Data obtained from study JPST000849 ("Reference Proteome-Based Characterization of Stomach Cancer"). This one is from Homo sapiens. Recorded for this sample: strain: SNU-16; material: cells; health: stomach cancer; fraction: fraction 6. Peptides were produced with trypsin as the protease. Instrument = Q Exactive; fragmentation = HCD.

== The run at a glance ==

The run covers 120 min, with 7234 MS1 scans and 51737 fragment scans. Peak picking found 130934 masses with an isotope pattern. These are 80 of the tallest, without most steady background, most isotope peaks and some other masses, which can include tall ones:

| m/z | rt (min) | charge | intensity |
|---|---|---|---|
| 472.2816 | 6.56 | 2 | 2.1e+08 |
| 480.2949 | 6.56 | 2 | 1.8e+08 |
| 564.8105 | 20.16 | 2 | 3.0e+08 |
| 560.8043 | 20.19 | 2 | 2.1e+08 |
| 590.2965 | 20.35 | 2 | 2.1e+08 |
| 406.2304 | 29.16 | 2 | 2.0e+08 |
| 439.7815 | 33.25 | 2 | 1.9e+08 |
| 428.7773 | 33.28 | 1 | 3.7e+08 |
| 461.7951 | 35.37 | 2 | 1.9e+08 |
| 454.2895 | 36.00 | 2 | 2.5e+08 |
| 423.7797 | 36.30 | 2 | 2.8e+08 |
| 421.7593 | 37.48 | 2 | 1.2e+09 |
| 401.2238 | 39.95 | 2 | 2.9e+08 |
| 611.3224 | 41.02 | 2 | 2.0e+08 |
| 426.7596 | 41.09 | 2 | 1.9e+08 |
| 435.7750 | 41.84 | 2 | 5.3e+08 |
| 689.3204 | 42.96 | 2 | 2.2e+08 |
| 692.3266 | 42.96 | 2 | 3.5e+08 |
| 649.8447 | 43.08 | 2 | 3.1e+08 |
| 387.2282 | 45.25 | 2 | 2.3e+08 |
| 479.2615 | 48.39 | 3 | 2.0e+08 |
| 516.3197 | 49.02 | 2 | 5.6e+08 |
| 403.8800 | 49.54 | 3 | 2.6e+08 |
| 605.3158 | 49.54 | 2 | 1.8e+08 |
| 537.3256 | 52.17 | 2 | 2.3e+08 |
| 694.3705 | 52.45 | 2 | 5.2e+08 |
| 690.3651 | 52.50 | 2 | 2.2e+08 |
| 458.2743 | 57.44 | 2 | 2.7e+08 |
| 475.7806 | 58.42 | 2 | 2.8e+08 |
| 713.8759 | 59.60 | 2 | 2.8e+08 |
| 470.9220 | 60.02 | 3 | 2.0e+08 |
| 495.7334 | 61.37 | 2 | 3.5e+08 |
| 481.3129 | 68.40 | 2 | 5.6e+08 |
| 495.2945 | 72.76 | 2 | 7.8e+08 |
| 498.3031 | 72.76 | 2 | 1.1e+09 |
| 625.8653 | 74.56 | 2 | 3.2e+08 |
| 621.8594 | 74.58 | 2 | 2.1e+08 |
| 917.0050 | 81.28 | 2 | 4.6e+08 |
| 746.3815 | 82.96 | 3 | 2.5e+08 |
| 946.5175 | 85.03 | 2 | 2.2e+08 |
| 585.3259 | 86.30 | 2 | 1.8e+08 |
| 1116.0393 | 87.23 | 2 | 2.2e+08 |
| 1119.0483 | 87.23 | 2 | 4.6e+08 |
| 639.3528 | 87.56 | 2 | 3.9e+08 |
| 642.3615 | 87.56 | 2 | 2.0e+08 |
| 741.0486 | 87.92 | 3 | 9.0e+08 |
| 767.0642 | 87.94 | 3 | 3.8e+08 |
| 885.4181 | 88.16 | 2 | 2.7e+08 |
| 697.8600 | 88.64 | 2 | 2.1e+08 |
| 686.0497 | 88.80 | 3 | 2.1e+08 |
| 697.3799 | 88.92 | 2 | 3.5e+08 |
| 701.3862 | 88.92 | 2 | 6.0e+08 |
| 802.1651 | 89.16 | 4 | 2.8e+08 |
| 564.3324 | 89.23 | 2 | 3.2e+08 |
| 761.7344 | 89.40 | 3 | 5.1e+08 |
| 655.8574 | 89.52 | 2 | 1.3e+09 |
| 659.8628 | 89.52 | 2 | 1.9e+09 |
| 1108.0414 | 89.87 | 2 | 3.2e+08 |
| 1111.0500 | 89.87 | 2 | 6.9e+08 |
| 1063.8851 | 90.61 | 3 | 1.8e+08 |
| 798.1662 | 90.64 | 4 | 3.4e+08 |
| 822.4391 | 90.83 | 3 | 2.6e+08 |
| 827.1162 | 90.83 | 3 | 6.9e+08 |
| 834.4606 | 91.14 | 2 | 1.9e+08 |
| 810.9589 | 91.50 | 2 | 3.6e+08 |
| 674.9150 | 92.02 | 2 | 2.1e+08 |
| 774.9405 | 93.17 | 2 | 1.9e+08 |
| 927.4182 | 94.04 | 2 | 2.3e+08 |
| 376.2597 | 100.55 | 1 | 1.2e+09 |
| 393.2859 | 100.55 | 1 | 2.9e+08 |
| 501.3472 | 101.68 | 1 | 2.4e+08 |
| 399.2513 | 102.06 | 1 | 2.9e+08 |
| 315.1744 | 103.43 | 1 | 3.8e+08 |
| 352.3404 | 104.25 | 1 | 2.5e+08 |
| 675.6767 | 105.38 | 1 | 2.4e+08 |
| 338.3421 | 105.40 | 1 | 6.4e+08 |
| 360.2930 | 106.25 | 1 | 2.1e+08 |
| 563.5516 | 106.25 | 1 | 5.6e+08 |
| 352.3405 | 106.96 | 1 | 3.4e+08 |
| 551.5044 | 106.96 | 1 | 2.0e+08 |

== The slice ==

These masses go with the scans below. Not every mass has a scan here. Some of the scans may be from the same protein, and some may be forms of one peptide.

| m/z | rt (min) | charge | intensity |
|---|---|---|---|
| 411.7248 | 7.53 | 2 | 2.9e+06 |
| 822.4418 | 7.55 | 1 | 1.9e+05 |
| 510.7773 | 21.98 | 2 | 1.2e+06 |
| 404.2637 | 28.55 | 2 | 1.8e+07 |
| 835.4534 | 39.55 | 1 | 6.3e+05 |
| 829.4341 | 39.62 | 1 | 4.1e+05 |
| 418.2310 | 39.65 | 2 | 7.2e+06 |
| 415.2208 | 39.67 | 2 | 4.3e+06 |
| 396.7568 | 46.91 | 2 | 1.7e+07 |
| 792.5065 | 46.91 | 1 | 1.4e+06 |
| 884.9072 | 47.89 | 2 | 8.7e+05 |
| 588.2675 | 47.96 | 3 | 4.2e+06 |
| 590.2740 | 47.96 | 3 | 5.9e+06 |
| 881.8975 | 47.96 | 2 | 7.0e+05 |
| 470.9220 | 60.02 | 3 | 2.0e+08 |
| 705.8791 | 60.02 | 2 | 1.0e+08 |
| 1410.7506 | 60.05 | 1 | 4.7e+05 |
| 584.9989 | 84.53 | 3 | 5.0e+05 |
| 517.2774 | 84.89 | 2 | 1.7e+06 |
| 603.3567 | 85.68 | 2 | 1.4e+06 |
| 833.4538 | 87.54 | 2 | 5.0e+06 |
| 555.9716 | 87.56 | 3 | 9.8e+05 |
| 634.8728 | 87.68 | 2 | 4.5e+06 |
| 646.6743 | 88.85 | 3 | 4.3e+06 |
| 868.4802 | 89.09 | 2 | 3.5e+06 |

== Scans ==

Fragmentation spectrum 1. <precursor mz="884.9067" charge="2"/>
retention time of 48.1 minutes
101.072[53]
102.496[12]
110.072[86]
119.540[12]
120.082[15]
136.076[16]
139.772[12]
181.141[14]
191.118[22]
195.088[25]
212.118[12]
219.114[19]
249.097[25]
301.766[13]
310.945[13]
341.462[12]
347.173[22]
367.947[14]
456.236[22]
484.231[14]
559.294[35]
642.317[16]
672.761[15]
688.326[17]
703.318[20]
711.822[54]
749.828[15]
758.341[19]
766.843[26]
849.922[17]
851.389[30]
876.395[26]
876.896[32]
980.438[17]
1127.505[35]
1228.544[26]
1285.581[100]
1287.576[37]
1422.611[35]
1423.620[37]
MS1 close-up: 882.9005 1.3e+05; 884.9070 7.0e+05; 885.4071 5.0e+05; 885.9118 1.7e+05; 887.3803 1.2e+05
Fragment assignments: 181.14 = y1+, 559.29 = y4+, 688.33 = y5+, 851.39 = y6+, 980.44 = y7+, 1127.51 = y8+, 1228.54 = y9+, 1285.58 = y10+, 1422.61 = y11+, 711.82 = y11++, 219.11 = b2+, 347.17 = b3+, 484.23 = b4+, 703.32 = y11-NH3++, 766.84 = y12-H2O++, 191.12 = a2+, 456.24 = a4+, 876.40 = precursor-NH3++, 195.09 = internal-HG, 101.07 = immonium Q, 110.07 = immonium H, 120.08 = immonium F, 136.08 = immonium Y, 876.90 = precursor-NH3++ isotope, 1423.62 = y11+ isotope
Best match: FAQHGTFEYEYSQR[Label:13C(6)], confident, 99%

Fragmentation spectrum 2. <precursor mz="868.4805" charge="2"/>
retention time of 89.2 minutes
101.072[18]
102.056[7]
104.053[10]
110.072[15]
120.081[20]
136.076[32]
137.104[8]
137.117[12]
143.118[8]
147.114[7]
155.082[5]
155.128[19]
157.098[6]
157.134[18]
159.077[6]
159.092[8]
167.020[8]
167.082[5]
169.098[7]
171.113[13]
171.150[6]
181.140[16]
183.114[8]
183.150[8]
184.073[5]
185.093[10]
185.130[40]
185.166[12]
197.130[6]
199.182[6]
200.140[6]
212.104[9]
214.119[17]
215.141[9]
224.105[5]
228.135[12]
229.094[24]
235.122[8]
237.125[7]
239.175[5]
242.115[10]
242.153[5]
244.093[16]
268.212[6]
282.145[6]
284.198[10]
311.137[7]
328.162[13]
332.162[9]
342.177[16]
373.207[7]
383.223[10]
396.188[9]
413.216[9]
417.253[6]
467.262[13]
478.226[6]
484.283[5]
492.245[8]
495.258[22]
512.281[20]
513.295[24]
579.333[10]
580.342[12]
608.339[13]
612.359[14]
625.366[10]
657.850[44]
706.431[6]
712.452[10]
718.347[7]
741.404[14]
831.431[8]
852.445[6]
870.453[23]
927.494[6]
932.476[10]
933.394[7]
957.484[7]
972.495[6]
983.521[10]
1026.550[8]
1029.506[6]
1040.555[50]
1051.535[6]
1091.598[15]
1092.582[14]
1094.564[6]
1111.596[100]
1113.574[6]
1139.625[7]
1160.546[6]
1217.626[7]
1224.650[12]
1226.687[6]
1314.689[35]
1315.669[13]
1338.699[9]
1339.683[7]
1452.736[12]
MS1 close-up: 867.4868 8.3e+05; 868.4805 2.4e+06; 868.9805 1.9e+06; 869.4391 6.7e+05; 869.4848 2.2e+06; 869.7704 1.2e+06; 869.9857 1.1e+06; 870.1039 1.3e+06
Fragment assignments: 155.13 = y1+, 268.21 = y2+, 513.30 = y4+, 612.36 = y5+, 741.40 = y6+, 870.45 = y7+, 983.52 = y8+, 1040.56 = y9+, 1111.60 = y10+, 1338.70 = y12+, 1452.74 = y13+, 185.13 = b2+, 284.20 = b3+, 512.28 = b5+, 625.37 = b6+, 137.12 = y1-H2O+, 852.45 = y7-H2O+, 1094.56 = y10-NH3+, 495.26 = b5-NH3+, 608.34 = b6-NH3+, 157.13 = a2+, 328.16 = internal-VNN, 342.18 = internal-NNI, 413.22 = internal-NNIA, 102.06 = immonium E, 104.05 = immonium M
Best match: LAVNNIAGIEEVNMIK[Label:13C(6)15N(2)], confident, 99%

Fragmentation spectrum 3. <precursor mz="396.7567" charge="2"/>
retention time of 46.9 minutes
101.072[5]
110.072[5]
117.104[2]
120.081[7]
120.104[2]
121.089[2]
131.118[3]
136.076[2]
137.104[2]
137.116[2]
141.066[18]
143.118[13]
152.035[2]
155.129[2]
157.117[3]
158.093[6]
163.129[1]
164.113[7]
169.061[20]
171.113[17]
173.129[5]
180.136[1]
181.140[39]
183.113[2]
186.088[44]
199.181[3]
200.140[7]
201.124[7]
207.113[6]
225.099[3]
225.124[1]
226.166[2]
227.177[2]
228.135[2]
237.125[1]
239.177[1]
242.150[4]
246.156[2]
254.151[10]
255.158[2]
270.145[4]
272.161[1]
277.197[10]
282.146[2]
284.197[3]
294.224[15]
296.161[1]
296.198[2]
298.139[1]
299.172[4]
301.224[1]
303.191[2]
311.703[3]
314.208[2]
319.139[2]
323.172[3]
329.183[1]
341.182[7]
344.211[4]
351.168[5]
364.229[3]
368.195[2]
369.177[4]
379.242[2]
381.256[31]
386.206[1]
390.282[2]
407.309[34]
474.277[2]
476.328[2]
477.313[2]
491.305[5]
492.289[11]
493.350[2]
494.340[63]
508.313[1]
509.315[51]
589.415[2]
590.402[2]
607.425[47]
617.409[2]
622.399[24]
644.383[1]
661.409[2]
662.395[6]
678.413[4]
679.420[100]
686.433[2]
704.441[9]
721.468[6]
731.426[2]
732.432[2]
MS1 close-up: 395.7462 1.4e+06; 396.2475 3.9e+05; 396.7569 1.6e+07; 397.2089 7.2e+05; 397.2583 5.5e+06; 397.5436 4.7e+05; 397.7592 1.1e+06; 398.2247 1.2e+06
Fragment assignments: 181.14 = y1+, 294.22 = y2+, 407.31 = y3+, 494.34 = y4+, 607.43 = y5+, 721.47 = y6+, 186.09 = b2+, 299.17 = b3+, 386.21 = b4+, 163.13 = y1-H2O+, 164.11 = y1-NH3+, 277.20 = y2-NH3+, 390.28 = y3-NH3+, 476.33 = y4-H2O+, 477.31 = y4-NH3+, 589.42 = y5-H2O+, 590.40 = y5-NH3+, 704.44 = y6-NH3+, 169.06 = b2-NH3+, 282.15 = b3-NH3+, 368.20 = b4-H2O+, 369.18 = b4-NH3+, 158.09 = a2+, 173.13 = internal-LS-CO, 183.11 = internal-LS-H2O, 199.18 = internal-LL-CO, 200.14 = internal-NL-CO, 201.12 = internal-LS, 227.18 = internal-LL, 228.14 = internal-NL, 296.20 = internal-LSL-H2O, 314.21 = internal-LSL
Best match: ANLSLLR[Label:13C(6)], confident, 99%

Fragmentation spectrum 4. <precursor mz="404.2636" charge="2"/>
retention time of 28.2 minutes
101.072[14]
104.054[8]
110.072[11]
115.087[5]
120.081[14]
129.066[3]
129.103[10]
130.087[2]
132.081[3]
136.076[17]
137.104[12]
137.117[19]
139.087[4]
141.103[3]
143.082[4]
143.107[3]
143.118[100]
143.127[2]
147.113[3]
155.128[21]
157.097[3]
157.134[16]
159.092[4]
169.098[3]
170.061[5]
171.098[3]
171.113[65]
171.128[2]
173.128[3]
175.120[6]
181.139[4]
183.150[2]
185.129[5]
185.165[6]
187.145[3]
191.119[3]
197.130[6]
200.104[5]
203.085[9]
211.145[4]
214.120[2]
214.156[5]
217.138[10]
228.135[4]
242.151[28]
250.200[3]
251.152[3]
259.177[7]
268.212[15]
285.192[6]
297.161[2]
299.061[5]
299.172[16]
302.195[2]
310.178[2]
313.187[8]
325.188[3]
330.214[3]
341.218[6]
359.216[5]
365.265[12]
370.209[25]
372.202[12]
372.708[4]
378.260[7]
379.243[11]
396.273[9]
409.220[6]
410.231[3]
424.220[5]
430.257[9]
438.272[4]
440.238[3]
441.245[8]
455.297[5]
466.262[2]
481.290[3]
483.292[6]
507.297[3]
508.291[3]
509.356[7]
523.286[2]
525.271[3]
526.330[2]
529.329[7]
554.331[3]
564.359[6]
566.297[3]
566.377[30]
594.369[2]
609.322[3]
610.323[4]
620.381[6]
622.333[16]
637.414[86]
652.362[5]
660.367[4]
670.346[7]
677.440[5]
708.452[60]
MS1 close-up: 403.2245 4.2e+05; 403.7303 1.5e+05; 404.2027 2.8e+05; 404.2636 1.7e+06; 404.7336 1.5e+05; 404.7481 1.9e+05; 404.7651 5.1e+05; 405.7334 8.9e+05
Fragment assignments: no assignments
Best match: no peptide assigned

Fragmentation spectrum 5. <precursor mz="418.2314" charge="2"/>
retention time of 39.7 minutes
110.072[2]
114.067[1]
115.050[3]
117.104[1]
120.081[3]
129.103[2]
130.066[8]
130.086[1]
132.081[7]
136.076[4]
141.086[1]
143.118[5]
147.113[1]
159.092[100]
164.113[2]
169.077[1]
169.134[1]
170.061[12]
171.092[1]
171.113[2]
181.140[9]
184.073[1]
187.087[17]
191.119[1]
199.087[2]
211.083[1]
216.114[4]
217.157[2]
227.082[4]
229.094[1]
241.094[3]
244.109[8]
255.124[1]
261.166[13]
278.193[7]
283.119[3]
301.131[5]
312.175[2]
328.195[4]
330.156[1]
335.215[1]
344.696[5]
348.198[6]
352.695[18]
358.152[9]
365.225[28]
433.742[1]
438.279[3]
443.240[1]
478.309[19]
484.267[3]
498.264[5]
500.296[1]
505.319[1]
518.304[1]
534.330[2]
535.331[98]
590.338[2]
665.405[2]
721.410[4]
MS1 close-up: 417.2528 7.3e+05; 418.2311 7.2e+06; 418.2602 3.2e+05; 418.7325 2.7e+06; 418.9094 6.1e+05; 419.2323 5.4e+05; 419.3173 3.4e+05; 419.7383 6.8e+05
Fragment assignments: 181.14 = y1+, 278.19 = y2+, 365.23 = y3+, 478.31 = y4+, 535.33 = y5+, 721.41 = y6+, 115.05 = b2+, 301.13 = b3+, 358.15 = b4+, 164.11 = y1-NH3+, 261.17 = y2-NH3+, 348.20 = y3-NH3+, 518.30 = y5-NH3+, 352.70 = y6-NH3++, 283.12 = b3-H2O+, 330.16 = a4+, 143.12 = internal-GI-CO, 171.11 = internal-GI, 216.11 = internal-GW-CO, 244.11 = internal-GW, 159.09 = immonium W
Best match: GGWGISPR[Label:13C(6)], confident, 99%

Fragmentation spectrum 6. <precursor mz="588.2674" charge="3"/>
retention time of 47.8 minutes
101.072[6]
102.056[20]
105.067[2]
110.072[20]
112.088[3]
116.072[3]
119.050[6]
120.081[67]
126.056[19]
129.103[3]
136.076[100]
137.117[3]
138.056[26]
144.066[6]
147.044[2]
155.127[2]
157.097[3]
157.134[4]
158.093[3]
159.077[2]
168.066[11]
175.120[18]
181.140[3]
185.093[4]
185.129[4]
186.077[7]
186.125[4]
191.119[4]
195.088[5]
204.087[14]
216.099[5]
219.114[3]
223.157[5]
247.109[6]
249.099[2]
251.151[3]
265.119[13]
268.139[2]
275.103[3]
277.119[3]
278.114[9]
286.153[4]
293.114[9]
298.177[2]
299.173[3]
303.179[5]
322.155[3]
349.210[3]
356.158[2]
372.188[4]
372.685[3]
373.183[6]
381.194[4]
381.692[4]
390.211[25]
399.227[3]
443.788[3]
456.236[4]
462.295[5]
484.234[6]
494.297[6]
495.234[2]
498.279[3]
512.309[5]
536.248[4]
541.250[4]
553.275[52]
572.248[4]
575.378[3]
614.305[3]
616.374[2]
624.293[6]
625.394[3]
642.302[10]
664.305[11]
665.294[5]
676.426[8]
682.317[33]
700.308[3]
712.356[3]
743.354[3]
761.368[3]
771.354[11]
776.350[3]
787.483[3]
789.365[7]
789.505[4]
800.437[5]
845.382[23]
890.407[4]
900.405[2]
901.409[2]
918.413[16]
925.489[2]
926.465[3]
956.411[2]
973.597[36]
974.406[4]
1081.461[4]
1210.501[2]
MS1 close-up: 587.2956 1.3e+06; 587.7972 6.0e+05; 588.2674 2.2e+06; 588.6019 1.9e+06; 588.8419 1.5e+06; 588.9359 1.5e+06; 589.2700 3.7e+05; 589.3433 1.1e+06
Relative to scan 1, the neutral mass is about 6.02 Da lighter. Recurring here: that scan's b2+ and b4+. Shifted by that mass: that scan's y1+ to 175.12, y4+ to 553.28, y5+ to 682.32, y6+ to 845.38.
Fragment assignments: 175.12 = y1+, 303.18 = y2+, 390.21 = y3+, 553.28 = y4+, 682.32 = y5+, 845.38 = y6+, 219.11 = b2+, 484.23 = b4+, 541.25 = b5+, 642.30 = b6+, 789.37 = b7+, 918.41 = b8+, 158.09 = y1-NH3+, 286.15 = y2-NH3+, 373.18 = y3-NH3+, 536.25 = y4-NH3+, 268.14 = y4-H2O++, 664.31 = y5-H2O+, 665.29 = y5-NH3+, 956.41 = y7-H2O+, 700.31 = y11-NH3++, 624.29 = b6-H2O+, 771.35 = b7-H2O+, 900.41 = b8-H2O+, 191.12 = a2+, 456.24 = a4+, 614.31 = a6+, 159.08 = internal-GT, 195.09 = internal-HG, 216.10 = internal-SQ, 265.12 = internal-EY-CO, 275.10 = internal-EY-H2O, 277.12 = internal-FE, 293.11 = internal-EY, 101.07 = immonium Q, 102.06 = immonium E, 110.07 = immonium H, 112.09 = immonium R-NH3, 120.08 = immonium F, 136.08 = immonium Y, 901.41 = b8-H2O+ isotope
Best match: FAQHGTFEYEYSQR, confident, 99%

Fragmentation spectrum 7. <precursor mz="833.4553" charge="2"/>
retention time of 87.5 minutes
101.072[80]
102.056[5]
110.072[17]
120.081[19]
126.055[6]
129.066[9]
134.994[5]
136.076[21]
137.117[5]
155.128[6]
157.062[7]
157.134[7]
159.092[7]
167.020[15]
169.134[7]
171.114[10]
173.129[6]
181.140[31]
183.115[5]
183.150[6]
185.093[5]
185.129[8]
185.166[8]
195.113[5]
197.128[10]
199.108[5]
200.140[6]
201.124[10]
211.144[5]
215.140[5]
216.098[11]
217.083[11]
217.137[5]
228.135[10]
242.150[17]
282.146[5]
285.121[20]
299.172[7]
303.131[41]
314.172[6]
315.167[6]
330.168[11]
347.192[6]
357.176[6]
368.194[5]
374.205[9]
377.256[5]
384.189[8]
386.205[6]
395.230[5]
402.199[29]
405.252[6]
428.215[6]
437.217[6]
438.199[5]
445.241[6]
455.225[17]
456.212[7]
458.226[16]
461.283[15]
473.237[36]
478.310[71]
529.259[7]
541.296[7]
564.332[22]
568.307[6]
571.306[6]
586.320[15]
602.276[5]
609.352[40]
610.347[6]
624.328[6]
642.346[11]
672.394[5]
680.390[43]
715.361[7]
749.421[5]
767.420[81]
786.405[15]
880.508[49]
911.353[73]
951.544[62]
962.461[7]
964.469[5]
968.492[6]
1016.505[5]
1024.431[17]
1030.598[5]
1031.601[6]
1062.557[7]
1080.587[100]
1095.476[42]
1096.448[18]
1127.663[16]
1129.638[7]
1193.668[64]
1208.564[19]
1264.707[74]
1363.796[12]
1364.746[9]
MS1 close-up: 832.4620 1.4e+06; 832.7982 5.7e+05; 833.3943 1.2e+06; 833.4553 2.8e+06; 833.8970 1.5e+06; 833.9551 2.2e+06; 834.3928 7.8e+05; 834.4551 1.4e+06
Fragment assignments: 181.14 = y1+, 478.31 = y4+, 609.35 = y5+, 680.39 = y6+, 767.42 = y7+, 880.51 = y8+, 951.54 = y9+, 1080.59 = y10+, 1193.67 = y11+, 1264.71 = y12+, 303.13 = b3+, 402.20 = b4+, 473.24 = b5+, 586.32 = b6+, 715.36 = b7+, 786.41 = b8+, 461.28 = y4-NH3+, 157.06 = b2-H2O+, 285.12 = b3-H2O+, 384.19 = b4-H2O+, 455.23 = b5-H2O+, 456.21 = b5-NH3+, 568.31 = b6-H2O+, 374.21 = a4+, 445.24 = a5+, 157.13 = internal-AI-CO, 171.11 = internal-VA, 173.13 = internal-LS-CO, 183.12 = internal-LS-H2O, 185.13 = internal-AI, 199.11 = internal-PT, 200.14 = internal-QV-CO, 201.12 = internal-LS, 216.10 = internal-SQ, 228.14 = internal-QV, 299.17 = internal-QVA, 314.17 = internal-AIE, 315.17 = internal-SQV, 386.21 = internal-SQVA, 101.07 = immonium Q, 102.06 = immonium E
Best match: SSQVAIEALSAMPTVR[Label:13C(6)], confident, 99%

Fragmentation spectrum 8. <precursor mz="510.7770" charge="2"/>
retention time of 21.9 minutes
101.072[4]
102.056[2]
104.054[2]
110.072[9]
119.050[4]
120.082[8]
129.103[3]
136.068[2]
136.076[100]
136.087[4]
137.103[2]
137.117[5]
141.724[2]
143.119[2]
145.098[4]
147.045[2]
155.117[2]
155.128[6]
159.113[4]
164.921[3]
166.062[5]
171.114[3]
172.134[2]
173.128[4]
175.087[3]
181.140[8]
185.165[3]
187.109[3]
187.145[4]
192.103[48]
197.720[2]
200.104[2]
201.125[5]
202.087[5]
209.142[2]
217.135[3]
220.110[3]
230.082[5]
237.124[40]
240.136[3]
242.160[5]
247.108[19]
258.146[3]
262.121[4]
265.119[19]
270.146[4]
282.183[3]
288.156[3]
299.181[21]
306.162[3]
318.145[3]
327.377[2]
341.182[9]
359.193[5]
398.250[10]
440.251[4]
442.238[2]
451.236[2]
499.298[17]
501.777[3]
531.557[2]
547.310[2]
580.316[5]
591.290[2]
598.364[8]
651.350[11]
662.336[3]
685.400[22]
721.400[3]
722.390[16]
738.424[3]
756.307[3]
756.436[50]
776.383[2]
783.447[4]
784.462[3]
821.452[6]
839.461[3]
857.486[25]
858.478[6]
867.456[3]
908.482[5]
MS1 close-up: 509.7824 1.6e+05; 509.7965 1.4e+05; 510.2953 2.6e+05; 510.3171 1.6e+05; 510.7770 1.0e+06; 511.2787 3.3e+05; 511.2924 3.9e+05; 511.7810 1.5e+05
Fragment assignments: 155.13 = y1+, 242.16 = y2+, 299.18 = y3+, 398.25 = y4+, 499.30 = y5+, 598.36 = y6+, 685.40 = y7+, 756.44 = y8+, 857.49 = y9+, 265.12 = b2+, 137.12 = y1-H2O+, 738.42 = y8-H2O+, 247.11 = b2-H2O+, 318.15 = b3-H2O+, 237.12 = a2+, 501.78 = precursor-H2O++, 159.11 = internal-SV-CO, 173.13 = internal-VT-CO, 187.11 = internal-SV, 201.13 = internal-VT, 240.14 = internal-ASV-H2O, 258.15 = internal-ASV, 270.15 = internal-SVT-H2O, 288.16 = internal-SVT, 359.19 = internal-TASV, 136.08 = immonium Y
Best match: YTASVTVGSK[Label:13C(6)15N(2)], confident, 99%

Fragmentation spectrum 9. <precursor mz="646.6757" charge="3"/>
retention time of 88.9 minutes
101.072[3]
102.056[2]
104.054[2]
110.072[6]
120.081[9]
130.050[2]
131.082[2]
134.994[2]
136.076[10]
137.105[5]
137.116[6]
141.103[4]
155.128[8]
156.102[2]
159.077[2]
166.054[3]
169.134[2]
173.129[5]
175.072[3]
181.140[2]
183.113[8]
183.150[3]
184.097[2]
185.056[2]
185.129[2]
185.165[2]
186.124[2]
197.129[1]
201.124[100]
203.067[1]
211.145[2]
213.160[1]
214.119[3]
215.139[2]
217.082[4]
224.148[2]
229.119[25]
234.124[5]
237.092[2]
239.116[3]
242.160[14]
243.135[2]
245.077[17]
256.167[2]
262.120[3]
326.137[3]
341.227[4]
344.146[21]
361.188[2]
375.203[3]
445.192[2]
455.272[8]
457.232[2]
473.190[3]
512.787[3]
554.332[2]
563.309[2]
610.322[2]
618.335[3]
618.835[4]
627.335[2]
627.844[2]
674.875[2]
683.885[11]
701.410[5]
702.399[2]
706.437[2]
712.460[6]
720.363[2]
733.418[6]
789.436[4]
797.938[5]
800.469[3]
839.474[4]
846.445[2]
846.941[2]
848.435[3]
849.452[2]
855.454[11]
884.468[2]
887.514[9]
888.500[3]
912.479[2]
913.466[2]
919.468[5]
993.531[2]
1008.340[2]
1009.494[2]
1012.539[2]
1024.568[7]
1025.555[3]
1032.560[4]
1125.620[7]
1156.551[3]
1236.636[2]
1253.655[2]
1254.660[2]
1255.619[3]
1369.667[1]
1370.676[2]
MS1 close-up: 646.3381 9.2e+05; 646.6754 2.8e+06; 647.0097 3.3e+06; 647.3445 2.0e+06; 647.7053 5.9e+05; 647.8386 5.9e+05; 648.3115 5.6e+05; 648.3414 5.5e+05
Fragment assignments: 155.13 = y1+, 242.16 = y2+, 341.23 = y3+, 455.27 = y4+, 554.33 = y5+, 701.41 = y6+, 800.47 = y7+, 887.51 = y8+, 1024.57 = y9+, 512.79 = y9++, 1125.62 = y10+, 563.31 = y10++, 627.34 = y11++, 683.89 = y12++, 733.42 = y13++, 797.94 = y14++, 855.45 = y15++, 229.12 = b2+, 344.15 = b3+, 473.19 = b4+, 137.12 = y1-H2O+, 224.15 = y2-H2O+, 1236.64 = y11-NH3+, 618.34 = y11-H2O++, 618.84 = y11-NH3++, 674.88 = y12-H2O++, 789.44 = y14-NH3++, 846.45 = y15-H2O++, 846.94 = y15-NH3++, 326.14 = b3-H2O+, 201.12 = a2+, 445.19 = a4+, 185.17 = internal-VL-CO, 186.12 = internal-VN-CO, 213.16 = internal-VL, 214.12 = internal-VN, 217.08 = internal-DE-CO, 239.12 = internal-TH, 245.08 = internal-DE, 361.19 = internal-FVN, 457.23 = internal-LDEV, 101.07 = immonium Q, 102.06 = immonium E, 110.07 = immonium H, 120.08 = immonium F
Best match: DLDEVLQTHSVFVNVSK[Label:13C(6)15N(2)], confident, 99%

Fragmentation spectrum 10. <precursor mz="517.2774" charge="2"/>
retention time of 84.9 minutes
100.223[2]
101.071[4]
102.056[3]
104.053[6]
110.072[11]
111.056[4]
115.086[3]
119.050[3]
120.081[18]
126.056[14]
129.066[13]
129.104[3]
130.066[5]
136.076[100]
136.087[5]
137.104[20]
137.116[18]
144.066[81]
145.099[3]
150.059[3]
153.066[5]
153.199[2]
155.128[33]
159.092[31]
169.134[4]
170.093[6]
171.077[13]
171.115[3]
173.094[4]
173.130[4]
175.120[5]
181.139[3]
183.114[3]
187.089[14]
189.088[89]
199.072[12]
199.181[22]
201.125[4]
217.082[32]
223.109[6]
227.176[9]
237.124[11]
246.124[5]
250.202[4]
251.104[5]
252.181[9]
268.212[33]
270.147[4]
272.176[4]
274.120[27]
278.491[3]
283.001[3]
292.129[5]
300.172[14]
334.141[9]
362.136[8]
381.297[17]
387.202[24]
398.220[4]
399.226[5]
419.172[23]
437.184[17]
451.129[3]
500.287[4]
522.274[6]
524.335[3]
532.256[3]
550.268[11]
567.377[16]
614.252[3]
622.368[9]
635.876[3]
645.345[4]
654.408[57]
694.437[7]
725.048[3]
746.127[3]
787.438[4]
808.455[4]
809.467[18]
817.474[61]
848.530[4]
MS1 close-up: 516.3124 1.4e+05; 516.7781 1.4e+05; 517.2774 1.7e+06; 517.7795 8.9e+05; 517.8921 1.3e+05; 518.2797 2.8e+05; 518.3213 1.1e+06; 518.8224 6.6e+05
Fragment assignments: 155.13 = y1+, 268.21 = y2+, 381.30 = y3+, 567.38 = y4+, 654.41 = y5+, 817.47 = y6+, 217.08 = b2+, 137.12 = y1-H2O+, 250.20 = y2-H2O+, 199.07 = b2-H2O+, 362.14 = b3-H2O+, 189.09 = a2+, 199.18 = internal-LL-CO, 223.11 = internal-YS-CO, 227.18 = internal-LL, 246.12 = internal-SW-CO, 251.10 = internal-YS, 272.18 = internal-WL-CO, 274.12 = internal-SW, 300.17 = internal-WL, 387.20 = internal-SWL, 419.17 = internal-YSW-H2O, 437.18 = internal-YSW, 500.29 = internal-SWLL, 550.27 = internal-YSWL, 136.08 = immonium Y, 159.09 = immonium W
Best match: DTYSWLLK[Label:13C(6)15N(2)], confident, 99%

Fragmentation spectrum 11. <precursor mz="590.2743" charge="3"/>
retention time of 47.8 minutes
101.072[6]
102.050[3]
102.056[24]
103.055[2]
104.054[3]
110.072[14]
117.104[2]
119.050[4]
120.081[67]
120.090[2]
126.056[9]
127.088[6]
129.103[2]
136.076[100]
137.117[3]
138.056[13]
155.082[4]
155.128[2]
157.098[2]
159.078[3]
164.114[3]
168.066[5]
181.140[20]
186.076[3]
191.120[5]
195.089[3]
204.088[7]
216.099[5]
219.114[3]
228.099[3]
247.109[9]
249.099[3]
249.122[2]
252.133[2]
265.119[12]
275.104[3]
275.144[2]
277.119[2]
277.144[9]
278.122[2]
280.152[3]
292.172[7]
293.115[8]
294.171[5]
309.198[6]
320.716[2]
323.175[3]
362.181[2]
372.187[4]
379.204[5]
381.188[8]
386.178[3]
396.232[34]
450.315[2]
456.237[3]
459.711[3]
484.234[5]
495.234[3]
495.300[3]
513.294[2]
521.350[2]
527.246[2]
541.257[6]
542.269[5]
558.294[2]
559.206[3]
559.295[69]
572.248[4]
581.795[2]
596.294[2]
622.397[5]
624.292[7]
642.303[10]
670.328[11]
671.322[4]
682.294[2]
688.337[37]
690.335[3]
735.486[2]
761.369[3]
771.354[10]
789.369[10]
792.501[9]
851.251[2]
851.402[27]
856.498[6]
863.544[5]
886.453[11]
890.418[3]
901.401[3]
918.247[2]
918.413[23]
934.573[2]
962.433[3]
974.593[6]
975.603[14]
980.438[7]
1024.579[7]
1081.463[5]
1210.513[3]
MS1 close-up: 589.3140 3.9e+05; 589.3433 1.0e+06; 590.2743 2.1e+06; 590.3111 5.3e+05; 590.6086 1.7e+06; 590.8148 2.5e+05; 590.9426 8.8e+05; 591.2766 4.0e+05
Same neutral mass as scan 1, at another charge and at about the same time. The peaks in common include scan 1's b2+, b4+, y1+, y4+, y5+, y6+ and y7+.
Fragment assignments: 181.14 = y1+, 309.20 = y2+, 396.23 = y3+, 559.30 = y4+, 280.15 = y4++, 688.34 = y5+, 851.40 = y6+, 980.44 = y7+, 219.11 = b2+, 484.23 = b4+, 541.26 = b5+, 642.30 = b6+, 789.37 = b7+, 918.41 = b8+, 459.71 = b8++, 1210.51 = b10+, 164.11 = y1-NH3+, 292.17 = y2-NH3+, 379.20 = y3-NH3+, 542.27 = y4-NH3+, 670.33 = y5-H2O+, 962.43 = y7-H2O+, 624.29 = b6-H2O+, 771.35 = b7-H2O+, 191.12 = a2+, 456.24 = a4+, 890.42 = a8+, 159.08 = internal-GT, 195.09 = internal-HG, 216.10 = internal-SQ, 249.12 = internal-TF, 265.12 = internal-EY-CO, 275.10 = internal-EY-H2O, 277.12 = internal-FE, 293.12 = internal-EY, 101.07 = immonium Q, 102.06 = immonium E, 110.07 = immonium H, 120.08 = immonium F, 136.08 = immonium Y
Best match: FAQHGTFEYEYSQR[Label:13C(6)], confident, 99%

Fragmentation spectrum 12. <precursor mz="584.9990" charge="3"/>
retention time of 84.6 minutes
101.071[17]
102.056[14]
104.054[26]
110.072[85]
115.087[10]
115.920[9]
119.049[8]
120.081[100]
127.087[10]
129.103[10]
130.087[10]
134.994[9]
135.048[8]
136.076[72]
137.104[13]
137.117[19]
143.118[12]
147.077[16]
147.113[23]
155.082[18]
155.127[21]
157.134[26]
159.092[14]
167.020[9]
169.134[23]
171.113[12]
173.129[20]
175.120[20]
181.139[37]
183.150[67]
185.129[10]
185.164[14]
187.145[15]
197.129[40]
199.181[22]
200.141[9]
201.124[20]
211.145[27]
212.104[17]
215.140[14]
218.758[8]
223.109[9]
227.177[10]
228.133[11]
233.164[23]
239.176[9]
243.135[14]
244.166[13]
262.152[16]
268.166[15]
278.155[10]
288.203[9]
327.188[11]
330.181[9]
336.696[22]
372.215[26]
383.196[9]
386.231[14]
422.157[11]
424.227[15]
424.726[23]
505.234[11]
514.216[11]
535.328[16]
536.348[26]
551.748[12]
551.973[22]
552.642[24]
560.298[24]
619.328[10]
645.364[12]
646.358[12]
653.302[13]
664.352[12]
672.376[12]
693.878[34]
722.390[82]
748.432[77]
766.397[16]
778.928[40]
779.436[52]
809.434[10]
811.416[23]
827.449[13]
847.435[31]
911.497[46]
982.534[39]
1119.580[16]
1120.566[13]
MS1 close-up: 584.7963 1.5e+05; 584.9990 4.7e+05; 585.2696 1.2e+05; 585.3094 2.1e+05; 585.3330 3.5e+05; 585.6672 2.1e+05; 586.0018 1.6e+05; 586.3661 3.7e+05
Fragment assignments: 181.14 = y1+, 536.35 = y4+, 748.43 = y6+, 911.50 = y7+, 982.53 = y8+, 1119.58 = y9+, 560.30 = y9++, 693.88 = y12++, 722.39 = y13++, 778.93 = y14++, 827.45 = y15++, 551.97 = y15+++, 197.13 = b2+, 386.23 = b8++, 169.13 = a2+, 212.10 = internal-GPG, 268.17 = internal-PLG, 535.33 = internal-PLGPGL, 102.06 = immonium E, 110.07 = immonium H, 136.08 = immonium Y, 779.44 = y14++ isotope
Best match: VPLGPGLHAYPDELIR[Label:13C(6)], confident, 99%

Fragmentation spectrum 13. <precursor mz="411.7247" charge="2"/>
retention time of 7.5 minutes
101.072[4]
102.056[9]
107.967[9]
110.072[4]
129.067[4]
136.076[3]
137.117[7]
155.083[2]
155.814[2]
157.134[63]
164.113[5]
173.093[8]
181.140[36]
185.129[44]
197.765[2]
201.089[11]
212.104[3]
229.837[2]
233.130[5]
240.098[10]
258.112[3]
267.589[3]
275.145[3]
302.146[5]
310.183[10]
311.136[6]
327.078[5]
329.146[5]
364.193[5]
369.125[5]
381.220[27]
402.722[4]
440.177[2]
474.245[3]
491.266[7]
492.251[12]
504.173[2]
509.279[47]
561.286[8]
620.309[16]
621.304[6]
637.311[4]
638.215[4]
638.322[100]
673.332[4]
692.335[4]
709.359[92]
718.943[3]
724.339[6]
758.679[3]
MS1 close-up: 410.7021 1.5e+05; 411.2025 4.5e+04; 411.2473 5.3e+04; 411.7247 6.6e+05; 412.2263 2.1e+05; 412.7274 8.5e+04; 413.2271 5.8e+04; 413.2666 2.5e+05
Fragment assignments: 181.14 = y1+, 310.18 = y2+, 381.22 = y3+, 509.28 = y4+, 638.32 = y5+, 709.36 = y6+, 185.13 = b2+, 164.11 = y1-NH3+, 364.19 = y3-NH3+, 491.27 = y4-H2O+, 492.25 = y4-NH3+, 620.31 = y5-H2O+, 692.34 = y6-NH3+, 157.13 = a2+, 402.72 = precursor-H2O++, 173.09 = internal-AE-CO, 201.09 = internal-AE, 311.14 = internal-AEQ-H2O, 329.15 = internal-AEQ, 101.07 = immonium Q, 102.06 = immonium E
Best match: LAEQAER[Label:13C(6)], confident, 99%

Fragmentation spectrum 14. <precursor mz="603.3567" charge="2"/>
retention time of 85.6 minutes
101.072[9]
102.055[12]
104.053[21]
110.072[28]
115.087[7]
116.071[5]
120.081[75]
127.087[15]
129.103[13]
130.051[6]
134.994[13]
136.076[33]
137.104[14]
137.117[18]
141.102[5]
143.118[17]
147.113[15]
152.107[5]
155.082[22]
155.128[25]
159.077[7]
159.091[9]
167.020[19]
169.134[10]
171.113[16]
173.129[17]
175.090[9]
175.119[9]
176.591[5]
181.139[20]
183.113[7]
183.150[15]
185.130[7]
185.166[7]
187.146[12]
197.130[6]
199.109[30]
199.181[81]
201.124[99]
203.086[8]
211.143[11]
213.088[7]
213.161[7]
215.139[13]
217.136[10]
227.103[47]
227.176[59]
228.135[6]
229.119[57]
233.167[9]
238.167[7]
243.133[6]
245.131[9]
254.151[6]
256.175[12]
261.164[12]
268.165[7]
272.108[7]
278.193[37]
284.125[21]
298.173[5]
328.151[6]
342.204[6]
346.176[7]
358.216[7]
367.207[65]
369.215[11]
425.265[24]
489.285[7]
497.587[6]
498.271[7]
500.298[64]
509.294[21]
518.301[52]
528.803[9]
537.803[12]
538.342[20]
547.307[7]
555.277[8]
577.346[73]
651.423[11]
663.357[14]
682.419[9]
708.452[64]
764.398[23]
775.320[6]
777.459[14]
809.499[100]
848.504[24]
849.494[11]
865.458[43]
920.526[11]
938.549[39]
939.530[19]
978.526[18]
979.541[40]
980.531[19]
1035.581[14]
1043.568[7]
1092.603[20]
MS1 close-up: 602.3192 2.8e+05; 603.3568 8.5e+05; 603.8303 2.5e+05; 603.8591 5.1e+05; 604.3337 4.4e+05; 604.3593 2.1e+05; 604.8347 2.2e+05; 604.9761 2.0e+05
Fragment assignments: 181.14 = y1+, 278.19 = y2+, 425.27 = y3+, 538.34 = y4+, 651.42 = y5+, 708.45 = y6+, 809.50 = y7+, 938.55 = y8+, 1035.58 = y9+, 518.30 = y9++, 1092.60 = y10+, 171.11 = b2+, 268.17 = b3+, 555.28 = b6+, 261.16 = y2-NH3+, 920.53 = y8-H2O+, 509.29 = y9-H2O++, 537.80 = y10-H2O++, 143.12 = a2+, 284.13 = internal-GPE, 328.15 = internal-PET, 358.22 = internal-LFP, 102.06 = immonium E, 120.08 = immonium F
Best match: LGPETGLLFPR[Label:13C(6)], confident, 99%

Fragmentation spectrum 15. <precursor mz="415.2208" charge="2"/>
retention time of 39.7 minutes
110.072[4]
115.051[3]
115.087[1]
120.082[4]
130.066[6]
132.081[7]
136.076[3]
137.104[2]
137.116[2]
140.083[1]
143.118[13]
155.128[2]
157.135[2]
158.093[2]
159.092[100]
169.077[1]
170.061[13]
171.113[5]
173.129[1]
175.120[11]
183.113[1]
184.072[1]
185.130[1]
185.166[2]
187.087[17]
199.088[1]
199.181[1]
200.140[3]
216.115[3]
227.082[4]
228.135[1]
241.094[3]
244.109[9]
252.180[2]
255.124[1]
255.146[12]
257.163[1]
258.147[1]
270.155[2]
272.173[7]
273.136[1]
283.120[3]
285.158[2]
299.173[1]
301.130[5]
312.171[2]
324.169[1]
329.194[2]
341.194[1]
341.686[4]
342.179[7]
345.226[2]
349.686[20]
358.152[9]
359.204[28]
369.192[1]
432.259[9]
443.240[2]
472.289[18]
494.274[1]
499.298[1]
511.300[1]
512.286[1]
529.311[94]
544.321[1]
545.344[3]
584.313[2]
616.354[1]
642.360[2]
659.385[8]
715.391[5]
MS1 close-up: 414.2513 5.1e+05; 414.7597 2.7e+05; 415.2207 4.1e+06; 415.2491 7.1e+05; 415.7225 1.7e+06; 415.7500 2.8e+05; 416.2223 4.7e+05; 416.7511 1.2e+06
Compared with scan 5, the neutral mass is about 6.02 Da lighter. Shared peaks include scan 5's b2+, b3+ and b4+. Shifted by that mass: scan 5's y1+ to 175.12, y2+ to 272.17, y3+ to 359.20, y4+ to 472.29, y5+ to 529.31.
Fragment assignments: 175.12 = y1+, 272.17 = y2+, 359.20 = y3+, 472.29 = y4+, 529.31 = y5+, 715.39 = y6+, 115.05 = b2+, 301.13 = b3+, 358.15 = b4+, 158.09 = y1-NH3+, 255.15 = y2-NH3+, 341.19 = y3-H2O+, 342.18 = y3-NH3+, 228.14 = y4-NH3++, 511.30 = y5-H2O+, 512.29 = y5-NH3+, 349.69 = y6-NH3++, 283.12 = b3-H2O+, 273.14 = a3+, 216.12 = internal-GW-CO, 244.11 = internal-GW, 258.15 = internal-GIS, 159.09 = immonium W
Best match: GGWGISPR, confident, 99%
Probably co-isolated: GLNISAVR, charge 2, m/z 415.25; its peaks: 171.11 = b2+, 285.16 = b3+, 345.23 = y3+, 432.26 = y4+, 545.34 = y5+, 659.39 = y6+

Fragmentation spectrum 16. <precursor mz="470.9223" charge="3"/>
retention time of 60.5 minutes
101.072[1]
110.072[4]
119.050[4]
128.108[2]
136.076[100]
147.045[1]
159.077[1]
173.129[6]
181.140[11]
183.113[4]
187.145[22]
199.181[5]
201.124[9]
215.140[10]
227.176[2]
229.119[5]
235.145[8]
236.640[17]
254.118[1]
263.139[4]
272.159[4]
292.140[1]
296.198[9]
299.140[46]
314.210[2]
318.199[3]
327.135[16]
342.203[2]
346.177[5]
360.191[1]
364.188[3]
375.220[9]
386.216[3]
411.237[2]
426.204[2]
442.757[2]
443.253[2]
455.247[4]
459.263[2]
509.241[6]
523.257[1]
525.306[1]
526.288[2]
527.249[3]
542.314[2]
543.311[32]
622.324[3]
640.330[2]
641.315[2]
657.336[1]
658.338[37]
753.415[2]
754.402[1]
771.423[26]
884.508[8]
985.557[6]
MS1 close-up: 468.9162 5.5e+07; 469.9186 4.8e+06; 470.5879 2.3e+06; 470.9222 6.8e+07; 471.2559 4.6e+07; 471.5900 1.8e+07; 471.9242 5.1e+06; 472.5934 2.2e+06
Fragment assignments: 181.14 = y1+, 318.20 = y2+, 375.22 = y3+, 236.64 = y4++, 543.31 = y5+, 272.16 = y5++, 658.34 = y6+, 771.42 = y7+, 386.22 = y7++, 884.51 = y8+, 442.76 = y8++, 985.56 = y9+, 327.14 = b2+, 426.20 = b3+, 527.25 = b4+, 640.33 = b5+, 753.42 = b6+, 455.25 = y4-NH3+, 526.29 = y5-NH3+, 641.32 = y6-NH3+, 754.40 = y7-NH3+, 509.24 = b4-H2O+, 622.32 = b5-H2O+, 299.14 = a2+, 173.13 = internal-VT-CO, 183.11 = internal-VT-H2O, 187.15 = internal-TI-CO, 199.18 = internal-II-CO, 201.12 = internal-VT, 215.14 = internal-TI, 227.18 = internal-II, 229.12 = internal-ID, 235.15 = internal-YV-CO, 263.14 = internal-YV, 292.14 = internal-PGH, 296.20 = internal-VTI-H2O, 314.21 = internal-VTI, 342.20 = internal-IID, 346.18 = internal-YVT-H2O, 364.19 = internal-YVT, 443.25 = internal-TIID, 110.07 = immonium H, 136.08 = immonium Y
Best match: YYVTIIDAPGHR[Label:13C(6)], confident, 99%

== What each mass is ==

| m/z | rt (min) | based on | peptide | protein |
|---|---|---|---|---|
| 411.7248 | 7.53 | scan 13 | LAEQAER[Label:13C(6)] | YWHAZ (or a close relative) |
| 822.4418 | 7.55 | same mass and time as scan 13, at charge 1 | LAEQAER[Label:13C(6)] | YWHAZ (or a close relative) |
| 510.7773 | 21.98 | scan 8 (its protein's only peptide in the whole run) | YTASVTVGSK[Label:13C(6)15N(2)] | RHOF (rests on one peptide) |
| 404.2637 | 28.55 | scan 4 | unlabelled | - |
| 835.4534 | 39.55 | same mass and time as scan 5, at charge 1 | GGWGISPR[Label:13C(6)] | PPP2CA (or a close relative) |
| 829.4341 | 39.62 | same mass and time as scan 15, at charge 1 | GGWGISPR | PPP2CA (or a close relative) |
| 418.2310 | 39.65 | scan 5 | GGWGISPR[Label:13C(6)] | PPP2CA (or a close relative) |
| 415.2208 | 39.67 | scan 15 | GGWGISPR | PPP2CA (or a close relative) |
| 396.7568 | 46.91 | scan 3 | ANLSLLR[Label:13C(6)] | SFPQ |
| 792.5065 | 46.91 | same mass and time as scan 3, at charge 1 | ANLSLLR[Label:13C(6)] | SFPQ |
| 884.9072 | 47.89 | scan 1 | FAQHGTFEYEYSQR[Label:13C(6)] | SFPQ |
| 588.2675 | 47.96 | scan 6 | FAQHGTFEYEYSQR | SFPQ |
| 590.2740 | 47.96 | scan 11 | FAQHGTFEYEYSQR[Label:13C(6)] | SFPQ |
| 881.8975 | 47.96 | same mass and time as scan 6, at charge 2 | FAQHGTFEYEYSQR | SFPQ |
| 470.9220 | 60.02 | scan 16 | YYVTIIDAPGHR[Label:13C(6)] | EEF1A1 (or a close relative) |
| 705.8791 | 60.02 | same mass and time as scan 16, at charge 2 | YYVTIIDAPGHR[Label:13C(6)] | EEF1A1 (or a close relative) |
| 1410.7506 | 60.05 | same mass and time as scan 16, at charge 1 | YYVTIIDAPGHR[Label:13C(6)] | EEF1A1 (or a close relative) |
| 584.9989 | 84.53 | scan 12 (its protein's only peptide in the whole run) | VPLGPGLHAYPDELIR[Label:13C(6)] | CUL7 (rests on one peptide) |
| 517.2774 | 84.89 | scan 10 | DTYSWLLK[Label:13C(6)15N(2)] | MX1 |
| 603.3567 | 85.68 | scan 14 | LGPETGLLFPR[Label:13C(6)] | MARS2 |
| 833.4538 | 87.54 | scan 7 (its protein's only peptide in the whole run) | SSQVAIEALSAMPTVR[Label:13C(6)] | TAP1 (rests on one peptide) |
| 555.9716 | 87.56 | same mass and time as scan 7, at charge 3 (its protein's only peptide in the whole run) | SSQVAIEALSAMPTVR[Label:13C(6)] | TAP1 (rests on one peptide) |
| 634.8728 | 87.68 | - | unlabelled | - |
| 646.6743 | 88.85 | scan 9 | DLDEVLQTHSVFVNVSK[Label:13C(6)15N(2)] | SBDS |
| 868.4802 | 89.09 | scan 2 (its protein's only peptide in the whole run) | LAVNNIAGIEEVNMIK[Label:13C(6)15N(2)] | BTF3L4 (rests on one peptide) |

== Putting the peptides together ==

- Scans 1, 3, 6 and 11: 2 peptides of Splicing factor, proline- and glutamine-rich (SFPQ, P23246). These scans cover residues 280-286 and 480-493 of its 707 residues.